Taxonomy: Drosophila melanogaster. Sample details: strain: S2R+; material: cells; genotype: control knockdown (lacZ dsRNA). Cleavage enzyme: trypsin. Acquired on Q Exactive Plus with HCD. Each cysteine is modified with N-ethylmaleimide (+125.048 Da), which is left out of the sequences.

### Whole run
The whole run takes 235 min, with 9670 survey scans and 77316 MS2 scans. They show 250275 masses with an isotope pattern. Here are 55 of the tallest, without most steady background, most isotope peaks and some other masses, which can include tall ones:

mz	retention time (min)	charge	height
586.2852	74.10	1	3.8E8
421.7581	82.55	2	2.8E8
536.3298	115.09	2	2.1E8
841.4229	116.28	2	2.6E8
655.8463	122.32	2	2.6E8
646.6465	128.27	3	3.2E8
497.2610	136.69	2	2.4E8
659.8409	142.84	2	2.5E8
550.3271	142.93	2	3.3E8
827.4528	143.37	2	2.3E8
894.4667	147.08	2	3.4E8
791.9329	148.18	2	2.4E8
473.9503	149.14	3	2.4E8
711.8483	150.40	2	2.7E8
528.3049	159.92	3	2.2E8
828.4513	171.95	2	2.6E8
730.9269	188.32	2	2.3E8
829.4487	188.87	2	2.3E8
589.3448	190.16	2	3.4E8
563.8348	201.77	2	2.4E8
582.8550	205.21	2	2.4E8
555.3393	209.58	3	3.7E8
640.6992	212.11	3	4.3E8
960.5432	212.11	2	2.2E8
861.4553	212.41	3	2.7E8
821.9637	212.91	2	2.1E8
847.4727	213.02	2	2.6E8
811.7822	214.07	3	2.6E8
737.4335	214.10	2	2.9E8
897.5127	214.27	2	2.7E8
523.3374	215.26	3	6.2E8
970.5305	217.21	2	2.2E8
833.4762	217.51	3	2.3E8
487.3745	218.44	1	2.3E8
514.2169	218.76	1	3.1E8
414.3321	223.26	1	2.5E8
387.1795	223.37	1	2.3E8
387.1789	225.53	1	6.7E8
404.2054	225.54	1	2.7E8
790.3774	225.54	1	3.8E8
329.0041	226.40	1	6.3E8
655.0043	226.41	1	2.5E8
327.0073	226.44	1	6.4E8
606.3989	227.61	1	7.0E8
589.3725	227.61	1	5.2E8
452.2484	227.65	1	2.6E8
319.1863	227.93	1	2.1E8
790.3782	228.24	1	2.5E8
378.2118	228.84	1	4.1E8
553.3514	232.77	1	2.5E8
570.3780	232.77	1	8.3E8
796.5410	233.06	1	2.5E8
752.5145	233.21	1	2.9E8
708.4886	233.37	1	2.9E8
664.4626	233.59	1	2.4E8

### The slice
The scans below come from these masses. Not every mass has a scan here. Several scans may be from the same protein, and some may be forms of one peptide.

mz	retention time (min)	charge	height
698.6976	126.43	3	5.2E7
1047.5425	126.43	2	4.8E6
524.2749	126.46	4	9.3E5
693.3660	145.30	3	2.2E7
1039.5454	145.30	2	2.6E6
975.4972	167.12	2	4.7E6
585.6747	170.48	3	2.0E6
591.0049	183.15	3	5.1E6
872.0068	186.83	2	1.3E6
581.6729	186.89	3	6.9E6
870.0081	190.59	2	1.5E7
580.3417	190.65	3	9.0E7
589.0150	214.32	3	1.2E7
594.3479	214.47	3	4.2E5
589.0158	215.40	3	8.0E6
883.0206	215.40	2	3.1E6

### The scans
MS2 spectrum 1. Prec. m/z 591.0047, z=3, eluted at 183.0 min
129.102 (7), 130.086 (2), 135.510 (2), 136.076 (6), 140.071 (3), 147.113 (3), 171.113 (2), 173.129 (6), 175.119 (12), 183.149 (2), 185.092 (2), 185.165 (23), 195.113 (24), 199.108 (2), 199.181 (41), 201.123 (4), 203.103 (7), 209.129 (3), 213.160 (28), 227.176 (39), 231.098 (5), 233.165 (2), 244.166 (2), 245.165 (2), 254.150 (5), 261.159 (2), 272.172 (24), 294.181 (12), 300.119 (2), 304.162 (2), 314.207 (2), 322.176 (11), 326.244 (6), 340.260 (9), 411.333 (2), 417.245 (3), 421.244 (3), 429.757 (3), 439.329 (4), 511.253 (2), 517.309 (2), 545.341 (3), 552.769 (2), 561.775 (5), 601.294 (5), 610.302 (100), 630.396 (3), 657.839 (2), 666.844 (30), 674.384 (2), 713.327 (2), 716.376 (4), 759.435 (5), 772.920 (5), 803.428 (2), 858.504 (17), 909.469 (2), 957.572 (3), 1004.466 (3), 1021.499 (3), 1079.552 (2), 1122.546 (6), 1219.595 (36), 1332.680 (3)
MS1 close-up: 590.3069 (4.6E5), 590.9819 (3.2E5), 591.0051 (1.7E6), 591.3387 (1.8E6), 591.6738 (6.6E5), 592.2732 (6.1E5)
Explained peaks: internal PT-CO at 171.113, y1 at 175.119, internal IV-CO at 185.165, internal PT at 199.108, a2 at 199.181, y3^2 at 209.129, internal IV at 213.160, b2 at 227.176, y2 at 304.162, internal LIV at 326.244, b3 at 340.260, a4 at 411.333, y3 at 417.245, b4 at 439.329, y7^2 at 511.253, y4 at 545.341, y8-H2O^2 at 552.769, y8^2 at 561.775, y9-H2O^2 at 601.294, y9^2 at 610.302, y10-H2O^2 at 657.839, y10^2 at 666.844, y5 at 674.384, y11^2 at 716.376, y12^2 at 772.920, y6 at 803.428, y7-NH3 at 1004.466, y7 at 1021.499, y8 at 1122.546, y9 at 1219.595, y10 at 1332.680
Potential peptides:
1. LLIVIPTW(diox)EEKLER | 90%

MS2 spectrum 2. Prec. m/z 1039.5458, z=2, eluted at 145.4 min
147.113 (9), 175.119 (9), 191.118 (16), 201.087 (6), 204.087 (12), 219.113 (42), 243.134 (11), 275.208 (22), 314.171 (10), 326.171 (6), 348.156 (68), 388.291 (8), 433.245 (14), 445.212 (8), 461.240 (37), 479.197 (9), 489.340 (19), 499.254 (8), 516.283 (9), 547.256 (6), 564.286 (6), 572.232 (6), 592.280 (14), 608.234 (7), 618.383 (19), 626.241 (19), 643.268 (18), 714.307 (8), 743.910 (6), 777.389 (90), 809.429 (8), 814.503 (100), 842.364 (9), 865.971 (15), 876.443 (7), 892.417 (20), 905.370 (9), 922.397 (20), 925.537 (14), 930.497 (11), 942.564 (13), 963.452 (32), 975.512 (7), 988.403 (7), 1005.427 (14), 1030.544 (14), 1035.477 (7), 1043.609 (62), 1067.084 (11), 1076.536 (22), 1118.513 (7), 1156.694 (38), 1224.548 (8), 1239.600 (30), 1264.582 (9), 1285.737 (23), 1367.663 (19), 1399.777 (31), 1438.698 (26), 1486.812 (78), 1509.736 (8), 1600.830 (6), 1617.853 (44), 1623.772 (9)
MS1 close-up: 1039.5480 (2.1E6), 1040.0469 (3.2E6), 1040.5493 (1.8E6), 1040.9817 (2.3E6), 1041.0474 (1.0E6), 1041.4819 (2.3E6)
Explained peaks: y1 at 147.113, a2 at 191.118, internal AE at 201.087, b2 at 219.113, internal EL at 243.134, y2 at 275.208, internal AEL at 314.171, internal PVE at 326.171, b3 at 348.156, y3 at 388.291, a4 at 433.245, internal AELM at 445.212, b4 at 461.240, y4 at 489.340, a5 at 564.286, b5 at 592.280, y5 at 618.383, y13^2 at 743.910, y14^2 at 809.429, y7 at 814.503, y15^2 at 865.971, b8-NH3 at 905.370, b8 at 922.397, y8-NH3 at 925.537, y16^2 at 930.497, y8 at 942.564, p-H2O^2 at 1030.544, b9 at 1035.477, y9 at 1043.609, b10-H2O at 1118.513, y10 at 1156.694, b11 at 1264.582, y11 at 1285.737, y12 at 1399.777, y13 at 1486.812, y14-NH3 at 1600.830, y14 at 1617.853
Potential peptides:
1. FAELMSNEITQPVETIKK | 99%

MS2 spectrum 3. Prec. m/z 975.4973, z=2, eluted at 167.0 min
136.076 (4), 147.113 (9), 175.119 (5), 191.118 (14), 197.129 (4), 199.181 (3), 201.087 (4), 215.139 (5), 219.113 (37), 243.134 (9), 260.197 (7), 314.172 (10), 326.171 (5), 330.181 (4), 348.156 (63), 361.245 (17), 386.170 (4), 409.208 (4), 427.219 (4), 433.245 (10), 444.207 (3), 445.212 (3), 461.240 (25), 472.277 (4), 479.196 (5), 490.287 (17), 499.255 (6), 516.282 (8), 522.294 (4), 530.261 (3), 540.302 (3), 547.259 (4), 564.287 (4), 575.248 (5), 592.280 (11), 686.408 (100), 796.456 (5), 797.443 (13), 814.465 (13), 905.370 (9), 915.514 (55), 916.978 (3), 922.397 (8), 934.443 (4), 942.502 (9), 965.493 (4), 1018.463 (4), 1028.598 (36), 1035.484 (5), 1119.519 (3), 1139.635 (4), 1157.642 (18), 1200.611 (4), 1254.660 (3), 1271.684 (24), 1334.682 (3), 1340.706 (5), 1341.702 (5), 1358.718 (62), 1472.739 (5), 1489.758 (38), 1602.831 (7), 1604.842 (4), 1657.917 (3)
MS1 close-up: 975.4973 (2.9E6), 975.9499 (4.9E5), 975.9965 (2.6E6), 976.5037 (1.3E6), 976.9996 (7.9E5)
Against scan 2, the neutral mass is about 128.10 Da lighter. Shared peaks include that scan's b2, b3, b4, b5, b8, b9 and y1. Moved by the same mass: that scan's y3 to 260.197 (y2 here), y4 to 361.245 (y3 here), y5 to 490.287 (y4 here), y7 to 686.408 (y6 here), y8 to 814.465 (y7 here).
Explained peaks: y1 at 147.113, a2 at 191.118, internal PV at 197.129, internal AE at 201.087, internal IT at 215.139, b2 at 219.113, internal EL at 243.134, y2 at 260.197, internal AEL at 314.172, internal PVE at 326.171, b3 at 348.156, y3 at 361.245, internal PVET at 427.219, a4 at 433.245, internal SNEI at 444.207, internal AELM at 445.212, b4 at 461.240, y4-H2O at 472.277, y4 at 490.287, internal PVETI at 540.302, a5 at 564.287, b5 at 592.280, y6 at 686.408, y7-H2O at 796.456, y7-NH3 at 797.443, y7 at 814.465, b8-NH3 at 905.370, y8 at 915.514, b8 at 922.397, b9-NH3 at 1018.463, y9 at 1028.598, b9 at 1035.484, y10-H2O at 1139.635, y10 at 1157.642, y11-NH3 at 1254.660, y11 at 1271.684, y12-H2O at 1340.706, y12-NH3 at 1341.702, y12 at 1358.718, y13-NH3 at 1472.739, y13 at 1489.758, y14 at 1602.831
Potential peptides:
1. FAELMSNEITQPVETIK | 99%

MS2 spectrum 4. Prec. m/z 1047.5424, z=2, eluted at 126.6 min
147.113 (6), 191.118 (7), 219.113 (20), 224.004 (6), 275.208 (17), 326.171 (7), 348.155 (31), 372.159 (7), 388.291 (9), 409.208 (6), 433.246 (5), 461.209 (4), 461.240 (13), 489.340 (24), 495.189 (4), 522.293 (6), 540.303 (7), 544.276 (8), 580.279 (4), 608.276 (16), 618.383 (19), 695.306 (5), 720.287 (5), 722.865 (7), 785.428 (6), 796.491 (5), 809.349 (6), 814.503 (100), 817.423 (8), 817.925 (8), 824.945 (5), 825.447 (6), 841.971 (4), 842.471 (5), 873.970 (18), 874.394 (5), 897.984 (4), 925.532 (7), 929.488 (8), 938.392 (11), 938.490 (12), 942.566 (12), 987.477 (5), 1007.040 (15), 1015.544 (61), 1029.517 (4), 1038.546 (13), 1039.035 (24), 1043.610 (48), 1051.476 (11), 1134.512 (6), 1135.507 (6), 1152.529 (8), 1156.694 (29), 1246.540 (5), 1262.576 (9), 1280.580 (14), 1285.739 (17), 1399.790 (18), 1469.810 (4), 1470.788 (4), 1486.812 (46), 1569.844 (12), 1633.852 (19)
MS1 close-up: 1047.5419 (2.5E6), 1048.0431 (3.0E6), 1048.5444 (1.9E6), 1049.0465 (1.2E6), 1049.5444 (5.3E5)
Against scan 2, the neutral mass is about 15.99 Da heavier. The peaks in common include that scan's y5, y7, y8, y9, y10, y11, y12 and y13. Moved by the same mass: that scan's b5 to 608.276, b8 to 938.392, b9 to 1051.476, b11 to 1280.580, y14 to 1633.852.
Explained peaks: y1 at 147.113, a2 at 191.118, b2 at 219.113, y2 at 275.208, internal PVE at 326.171, b3 at 348.155, y3 at 388.291, a4 at 433.246, internal AELM(ox) at 461.209, b4 at 461.240, y4 at 489.340, internal PVETI at 540.303, b5-CH4SO at 544.276, a5 at 580.279, b5 at 608.276, y5 at 618.383, b6 at 695.306, y14-CH4SO^2 at 785.428, y7-H2O at 796.491, b7 at 809.349, y7 at 814.503, y14^2 at 817.423, y14^2+i at 817.925, y15-CH4SO^2 at 841.971, y15-CH4SO^2+i at 842.471, y15^2 at 873.970, b8-CH4SO at 874.394, y8-NH3 at 925.532, y16-H2O^2 at 929.488, b8 at 938.392, y16^2 at 938.490, y8 at 942.566, b9-CH4SO at 987.477, p-CH4SO^2 at 1015.544, p-H2O^2 at 1038.546, p-NH3^2 at 1039.035, y9 at 1043.610, b9 at 1051.476, b10-H2O at 1134.512, b10-NH3 at 1135.507, b10 at 1152.529, y10 at 1156.694, b11-H2O at 1262.576, b11 at 1280.580, y11 at 1285.739, y12 at 1399.790, y13 at 1486.812, y14-CH4SO at 1569.844, y14 at 1633.852
Potential peptides:
1. FAELM(ox)SNEITQPVETIKK | 99%

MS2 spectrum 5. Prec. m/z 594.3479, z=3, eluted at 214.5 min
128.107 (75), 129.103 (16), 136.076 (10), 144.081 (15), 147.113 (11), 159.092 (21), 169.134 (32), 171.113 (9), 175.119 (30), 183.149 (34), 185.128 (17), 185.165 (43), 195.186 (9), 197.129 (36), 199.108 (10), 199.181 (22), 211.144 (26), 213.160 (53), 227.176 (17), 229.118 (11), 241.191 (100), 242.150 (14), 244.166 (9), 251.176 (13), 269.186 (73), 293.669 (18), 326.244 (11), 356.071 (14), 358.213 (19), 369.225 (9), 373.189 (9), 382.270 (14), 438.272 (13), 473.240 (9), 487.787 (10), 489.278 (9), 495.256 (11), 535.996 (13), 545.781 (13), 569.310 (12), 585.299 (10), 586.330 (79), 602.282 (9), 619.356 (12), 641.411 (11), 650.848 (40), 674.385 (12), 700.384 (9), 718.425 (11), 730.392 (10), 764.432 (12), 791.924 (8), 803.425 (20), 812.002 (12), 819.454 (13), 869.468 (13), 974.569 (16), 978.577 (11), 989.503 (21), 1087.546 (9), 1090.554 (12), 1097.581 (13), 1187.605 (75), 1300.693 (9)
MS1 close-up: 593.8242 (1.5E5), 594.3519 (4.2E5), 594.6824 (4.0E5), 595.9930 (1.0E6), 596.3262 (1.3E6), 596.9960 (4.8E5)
Relative to scan 1, this peptide measures about 10.03 Da heavier. The peaks in common include that scan's y1, y5 and y6.
Explained peaks: a1 at 128.107, imm. W at 159.092, internal PT-CO at 171.113, y1 at 175.119, internal IP-CO at 183.149, internal IV-CO at 185.165, internal PT at 199.108, internal LI-CO at 199.181, internal IP at 211.144, internal IV at 213.160, internal LI at 227.176, a2 at 241.191, b2-H2O at 251.176, b2 at 269.186, internal LIV at 326.244, b3 at 382.270, y7^2 at 495.256, y8^2 at 545.781, y9-H2O^2 at 585.299, y10^2 at 650.848, y5 at 674.385, y11^2 at 700.384, y6 at 803.425, y7 at 989.503, y8 at 1090.554, y9 at 1187.605, y10 at 1300.693
Potential peptides:
1. (ac)-LLIVIPTWEEKLER | 70%

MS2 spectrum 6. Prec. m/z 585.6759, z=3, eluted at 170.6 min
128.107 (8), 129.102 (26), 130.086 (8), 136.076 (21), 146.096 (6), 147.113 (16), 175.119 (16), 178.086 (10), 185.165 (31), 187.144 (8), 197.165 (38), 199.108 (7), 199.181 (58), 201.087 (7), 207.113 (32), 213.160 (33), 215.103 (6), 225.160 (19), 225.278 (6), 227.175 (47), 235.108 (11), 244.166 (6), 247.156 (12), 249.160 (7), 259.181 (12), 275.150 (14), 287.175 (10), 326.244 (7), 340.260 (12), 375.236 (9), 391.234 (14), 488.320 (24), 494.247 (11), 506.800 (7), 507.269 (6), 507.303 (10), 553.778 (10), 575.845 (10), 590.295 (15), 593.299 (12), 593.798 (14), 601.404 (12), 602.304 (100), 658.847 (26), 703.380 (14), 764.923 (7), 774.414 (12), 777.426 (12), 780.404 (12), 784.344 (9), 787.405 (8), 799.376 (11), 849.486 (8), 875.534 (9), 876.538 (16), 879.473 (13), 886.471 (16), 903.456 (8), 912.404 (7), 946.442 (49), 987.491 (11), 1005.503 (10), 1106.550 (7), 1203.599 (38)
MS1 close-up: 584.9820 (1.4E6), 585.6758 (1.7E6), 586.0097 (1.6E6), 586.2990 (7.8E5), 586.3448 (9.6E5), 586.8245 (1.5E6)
Relative to scan 1, the neutral mass is about 15.99 Da lighter. The peaks in common include scan 1's b2, b3 and y1. Shifted by that mass, divided by the ion's charge: scan 1's y7 to 1005.503, y8 to 1106.550, y8^2 to 553.778, y9 to 1203.599, y9^2 to 602.304.
Explained peaks: y1 at 175.119, a2 at 199.181, b2 at 227.175, internal LIV at 326.244, b3 at 340.260, y7-H2O^2 at 494.247, y8^2 at 553.778, y9-H2O^2 at 593.299, y9-H2O^2+i at 593.798, y9^2 at 602.304, y10^2 at 658.847, y12^2 at 764.923, y7-H2O at 987.491, y7 at 1005.503, y8 at 1106.550, y9 at 1203.599
Potential peptides:
1. LLIVIPTW(ox)EEKLER | 70%

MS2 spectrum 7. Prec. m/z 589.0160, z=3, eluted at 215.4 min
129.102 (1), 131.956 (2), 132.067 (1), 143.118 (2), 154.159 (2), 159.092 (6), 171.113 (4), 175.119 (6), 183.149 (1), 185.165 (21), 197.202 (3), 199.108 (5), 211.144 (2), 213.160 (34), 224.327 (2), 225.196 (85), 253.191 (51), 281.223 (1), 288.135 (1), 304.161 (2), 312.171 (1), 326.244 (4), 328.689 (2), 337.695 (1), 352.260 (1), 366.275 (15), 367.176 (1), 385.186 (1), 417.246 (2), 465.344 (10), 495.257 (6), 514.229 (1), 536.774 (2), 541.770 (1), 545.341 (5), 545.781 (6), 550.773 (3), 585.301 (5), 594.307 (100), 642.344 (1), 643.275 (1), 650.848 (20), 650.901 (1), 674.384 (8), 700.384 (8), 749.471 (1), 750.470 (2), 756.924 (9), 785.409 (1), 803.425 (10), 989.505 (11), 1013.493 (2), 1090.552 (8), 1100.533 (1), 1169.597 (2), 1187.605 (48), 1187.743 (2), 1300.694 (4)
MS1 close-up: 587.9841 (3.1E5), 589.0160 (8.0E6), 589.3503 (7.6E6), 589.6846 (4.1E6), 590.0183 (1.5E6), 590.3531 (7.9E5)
Against scan 1, the neutral mass is about 5.97 Da lighter. The peaks in common include scan 1's y1, y2, y3, y4, y5 and y6.
Explained peaks: imm. W at 159.092, internal PT-CO at 171.113, y1 at 175.119, internal IP-CO at 183.149, internal IV-CO at 185.165, internal PT at 199.108, internal IP at 211.144, internal IV at 213.160, a2 at 225.196, b2 at 253.191, internal TW at 288.135, y2 at 304.161, internal LIV at 326.244, y5-H2O^2 at 328.689, y5^2 at 337.695, b3 at 366.275, internal PTW-H2O at 367.176, internal PTW at 385.186, y3 at 417.246, b4 at 465.344, y7^2 at 495.257, internal PTWE at 514.229, y8-H2O^2 at 536.774, y4 at 545.341, y8^2 at 545.781, y9-H2O^2 at 585.301, y9^2 at 594.307, internal PTWEE at 643.275, y10^2 at 650.848, y5 at 674.384, y11^2 at 700.384, y12^2 at 756.924, y6-H2O at 785.409, y6 at 803.425, y7 at 989.505, y8 at 1090.552, y9-H2O at 1169.597, y9 at 1187.605, y10 at 1300.694
Potential peptides:
1. (+26)-LLIVIPTWEEKLER | 85%

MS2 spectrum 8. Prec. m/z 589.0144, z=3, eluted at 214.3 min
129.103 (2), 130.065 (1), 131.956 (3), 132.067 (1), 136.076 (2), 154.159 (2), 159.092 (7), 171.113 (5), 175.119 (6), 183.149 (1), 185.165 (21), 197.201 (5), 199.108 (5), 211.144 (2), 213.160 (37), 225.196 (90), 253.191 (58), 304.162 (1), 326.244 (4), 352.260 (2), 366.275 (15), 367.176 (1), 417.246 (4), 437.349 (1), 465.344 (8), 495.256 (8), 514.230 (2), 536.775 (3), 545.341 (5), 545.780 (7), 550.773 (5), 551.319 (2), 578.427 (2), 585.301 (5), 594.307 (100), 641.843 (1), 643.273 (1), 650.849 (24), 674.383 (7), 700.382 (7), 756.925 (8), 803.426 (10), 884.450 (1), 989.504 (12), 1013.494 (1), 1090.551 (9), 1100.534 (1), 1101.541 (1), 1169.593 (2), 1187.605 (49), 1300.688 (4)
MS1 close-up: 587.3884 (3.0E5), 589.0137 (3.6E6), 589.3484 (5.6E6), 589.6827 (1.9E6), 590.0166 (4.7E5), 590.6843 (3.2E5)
Same precursor as scan 7. The peaks in common include that scan's y8, y8^2, y9, y9^2, y10, y10^2, y11^2 and y12^2.
Explained peaks: imm. W at 159.092, internal PT-CO at 171.113, y1 at 175.119, internal IP-CO at 183.149, internal IV-CO at 185.165, internal PT at 199.108, internal IP at 211.144, internal IV at 213.160, a2 at 225.196, b2 at 253.191, y2 at 304.162, internal LIV at 326.244, b3 at 366.275, y3 at 417.246, a4 at 437.349, b4 at 465.344, y7^2 at 495.256, internal PTWE at 514.230, y8-H2O^2 at 536.775, y4 at 545.341, y8^2 at 545.780, b5 at 578.427, y9-H2O^2 at 585.301, y9^2 at 594.307, y10-H2O^2 at 641.843, internal PTWEE at 643.273, y10^2 at 650.849, y5 at 674.383, y11^2 at 700.382, y12^2 at 756.925, y6 at 803.426, y7 at 989.504, y8 at 1090.551, y9-H2O at 1169.593, y9 at 1187.605, y10 at 1300.688
Potential peptides:
1. (+26)-LLIVIPTWEEKLER | 80%

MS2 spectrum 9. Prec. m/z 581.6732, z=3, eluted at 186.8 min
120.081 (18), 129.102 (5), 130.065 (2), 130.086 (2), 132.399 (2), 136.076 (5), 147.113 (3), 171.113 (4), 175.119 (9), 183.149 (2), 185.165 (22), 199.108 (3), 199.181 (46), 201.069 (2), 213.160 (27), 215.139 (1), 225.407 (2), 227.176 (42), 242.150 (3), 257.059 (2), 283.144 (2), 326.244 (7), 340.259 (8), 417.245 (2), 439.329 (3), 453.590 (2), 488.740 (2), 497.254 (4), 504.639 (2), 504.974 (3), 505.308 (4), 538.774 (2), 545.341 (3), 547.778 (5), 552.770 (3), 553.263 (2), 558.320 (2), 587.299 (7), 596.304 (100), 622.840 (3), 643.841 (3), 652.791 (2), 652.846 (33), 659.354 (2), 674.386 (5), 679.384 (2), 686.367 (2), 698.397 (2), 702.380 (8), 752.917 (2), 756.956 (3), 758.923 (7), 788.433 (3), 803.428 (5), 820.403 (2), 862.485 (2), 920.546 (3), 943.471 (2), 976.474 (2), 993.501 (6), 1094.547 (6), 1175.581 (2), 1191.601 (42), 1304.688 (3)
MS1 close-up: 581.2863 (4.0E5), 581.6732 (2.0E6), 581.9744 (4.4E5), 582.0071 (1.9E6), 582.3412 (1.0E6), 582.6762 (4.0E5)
Relative to scan 7, this peptide measures about 22.03 Da lighter. The peaks in common include scan 7's y1, y3, y4, y5 and y6.
Explained peaks: internal PT-CO at 171.113, y1 at 175.119, internal IV-CO at 185.165, internal PT at 199.108, a2 at 199.181, internal IV at 213.160, b2 at 227.176, internal LIV at 326.244, b3 at 340.259, y3 at 417.245, b4 at 439.329, y7-NH3^2 at 488.740, y7^2 at 497.254, y8-H2O^2 at 538.774, y4 at 545.341, y8^2 at 547.778, y9-H2O^2 at 587.299, y9^2 at 596.304, y10-H2O^2 at 643.841, y10^2 at 652.846, y5 at 674.386, y11^2 at 702.380, y12^2 at 758.923, y6 at 803.428, y7-NH3 at 976.474, y7 at 993.501, y8 at 1094.547, y9 at 1191.601, y10 at 1304.688
Potential peptides:
1. LLIVIPTW(kyn)EEKLER | 90%

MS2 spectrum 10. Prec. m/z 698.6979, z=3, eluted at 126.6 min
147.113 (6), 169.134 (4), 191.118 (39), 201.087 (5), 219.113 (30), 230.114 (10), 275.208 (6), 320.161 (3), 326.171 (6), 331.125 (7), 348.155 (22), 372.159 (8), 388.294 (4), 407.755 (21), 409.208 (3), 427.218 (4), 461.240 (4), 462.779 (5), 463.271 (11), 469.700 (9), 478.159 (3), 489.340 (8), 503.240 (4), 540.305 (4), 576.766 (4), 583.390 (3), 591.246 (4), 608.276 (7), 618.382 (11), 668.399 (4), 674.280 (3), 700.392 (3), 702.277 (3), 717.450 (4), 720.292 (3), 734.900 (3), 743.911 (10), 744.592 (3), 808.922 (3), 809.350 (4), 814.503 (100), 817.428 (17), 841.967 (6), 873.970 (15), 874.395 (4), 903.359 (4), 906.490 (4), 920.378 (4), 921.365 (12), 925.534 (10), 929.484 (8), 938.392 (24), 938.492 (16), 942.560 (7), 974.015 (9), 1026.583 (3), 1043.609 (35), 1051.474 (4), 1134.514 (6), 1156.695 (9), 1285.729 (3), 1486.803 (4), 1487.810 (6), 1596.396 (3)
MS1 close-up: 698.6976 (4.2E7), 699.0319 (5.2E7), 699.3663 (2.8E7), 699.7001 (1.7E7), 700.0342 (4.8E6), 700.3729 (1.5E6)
The same neutral mass as scan 4, in a different charge state and at about the same time. The peaks in common include that scan's y8, y9, y10, y11, y13, y14^2, y15^2 and y16^2.
Explained peaks: y1 at 147.113, a2 at 191.118, internal AE at 201.087, b2 at 219.113, internal TQ at 230.114, y2 at 275.208, a3 at 320.161, internal PVE at 326.171, internal SNE at 331.125, b3 at 348.155, y3 at 388.294, y7^2 at 407.755, internal PVET at 427.218, b4 at 461.240, y8-H2O^2 at 462.779, y8-NH3^2 at 463.271, internal M(ox)SNE at 478.159, y4 at 489.340, internal PVETI at 540.305, b5 at 608.276, y5 at 618.382, internal PVETIK at 668.399, y12^2 at 700.392, y6 at 717.450, y13-H2O^2 at 734.900, y13^2 at 743.911, y14-NH3^2 at 808.922, b7 at 809.350, y7 at 814.503, y14^2 at 817.428, y15-CH4SO^2 at 841.967, y15^2 at 873.970, b8-CH4SO at 874.395, y16-CH4SO^2 at 906.490, b8-H2O at 920.378, b8-NH3 at 921.365, y8-NH3 at 925.534, y16-H2O^2 at 929.484, b8 at 938.392, y16^2 at 938.492, y8 at 942.560, y17^2 at 974.015, y9-NH3 at 1026.583, y9 at 1043.609, b9 at 1051.474, b10-H2O at 1134.514, y10 at 1156.695, y11 at 1285.729, y13 at 1486.803, y13+i at 1487.810
Potential peptides:
1. FAELM(ox)SNEITQPVETIKK | 99%

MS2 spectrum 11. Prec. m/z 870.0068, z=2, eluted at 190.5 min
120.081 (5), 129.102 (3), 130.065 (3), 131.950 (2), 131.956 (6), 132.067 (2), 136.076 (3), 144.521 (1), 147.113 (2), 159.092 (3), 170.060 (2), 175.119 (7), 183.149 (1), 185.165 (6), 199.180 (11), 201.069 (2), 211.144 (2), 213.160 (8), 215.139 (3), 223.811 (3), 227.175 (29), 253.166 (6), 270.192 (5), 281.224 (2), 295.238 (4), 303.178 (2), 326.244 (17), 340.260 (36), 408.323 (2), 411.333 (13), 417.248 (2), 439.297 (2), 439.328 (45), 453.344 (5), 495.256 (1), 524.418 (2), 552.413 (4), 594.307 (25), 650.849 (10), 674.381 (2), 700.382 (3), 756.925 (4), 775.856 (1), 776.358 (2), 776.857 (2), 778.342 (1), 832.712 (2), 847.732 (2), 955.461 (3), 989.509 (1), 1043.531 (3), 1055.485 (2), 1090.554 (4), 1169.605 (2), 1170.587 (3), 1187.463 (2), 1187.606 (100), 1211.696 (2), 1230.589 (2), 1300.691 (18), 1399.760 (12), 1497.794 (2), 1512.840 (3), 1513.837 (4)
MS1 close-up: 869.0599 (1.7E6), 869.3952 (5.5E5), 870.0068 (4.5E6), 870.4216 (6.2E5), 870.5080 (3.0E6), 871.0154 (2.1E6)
Compared with scan 9, the neutral mass is about 4.00 Da lighter. Recurring here: that scan's b2, b3, b4, y1, y3 and y5. Shifted by that mass, divided by the ion's charge: scan 9's y7 to 989.509, y7^2 to 495.256, y8 to 1090.554, y9 to 1187.606, y9^2 to 594.307.
Explained peaks: imm. W at 159.092, y1 at 175.119, internal IP-CO at 183.149, internal IV-CO at 185.165, a2 at 199.180, internal IP at 211.144, internal IV at 213.160, b2 at 227.175, internal LIV at 326.244, b3 at 340.260, a4 at 411.333, y3 at 417.248, b4 at 439.328, y7^2 at 495.256, a5 at 524.418, b5 at 552.413, y9^2 at 594.307, y10^2 at 650.849, y5 at 674.381, y11^2 at 700.382, y12^2 at 756.925, y7 at 989.509, y8 at 1090.554, y9-H2O at 1169.605, y9-NH3 at 1170.587, y9 at 1187.606, y10 at 1300.691, y11 at 1399.760, y12 at 1512.840, y12+i at 1513.837
Potential peptides:
1. LLIVIPTWEEKLER | 99%

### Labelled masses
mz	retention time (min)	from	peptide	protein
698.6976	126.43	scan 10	FAELM(ox)SNEITQPVETIKK	FASN1
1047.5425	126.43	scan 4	FAELM(ox)SNEITQPVETIKK	FASN1
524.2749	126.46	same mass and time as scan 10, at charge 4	FAELM(ox)SNEITQPVETIKK	FASN1
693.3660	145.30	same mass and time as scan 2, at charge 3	FAELMSNEITQPVETIKK	FASN1
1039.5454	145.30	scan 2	FAELMSNEITQPVETIKK	FASN1
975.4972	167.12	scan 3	FAELMSNEITQPVETIK	FASN1
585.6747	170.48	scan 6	LLIVIPTW(ox)EEKLER (uncertain)	FASN1, if the peptide is right
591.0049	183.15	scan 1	LLIVIPTW(diox)EEKLER	FASN1
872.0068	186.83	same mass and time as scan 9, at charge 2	LLIVIPTW(kyn)EEKLER	FASN1
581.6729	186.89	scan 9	LLIVIPTW(kyn)EEKLER	FASN1
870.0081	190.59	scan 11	LLIVIPTWEEKLER	FASN1
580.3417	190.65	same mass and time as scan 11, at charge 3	LLIVIPTWEEKLER	FASN1
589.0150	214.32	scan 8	(+26)-LLIVIPTWEEKLER (uncertain)	FASN1, if the peptide is right
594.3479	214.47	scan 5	(ac)-LLIVIPTWEEKLER (uncertain)	FASN1, if the peptide is right
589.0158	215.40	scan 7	(+26)-LLIVIPTWEEKLER	FASN1
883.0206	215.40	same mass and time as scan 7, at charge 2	(+26)-LLIVIPTWEEKLER	FASN1

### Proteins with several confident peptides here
- Scans 1, 2, 3, 4, 7, 9, 10 and 11: 3 peptides of Fatty acid synthase (FASN1, B7Z001). These scans cover residues 2427-2458 of its 2540 residues. Scans 5, 6 and 8 may belong here too.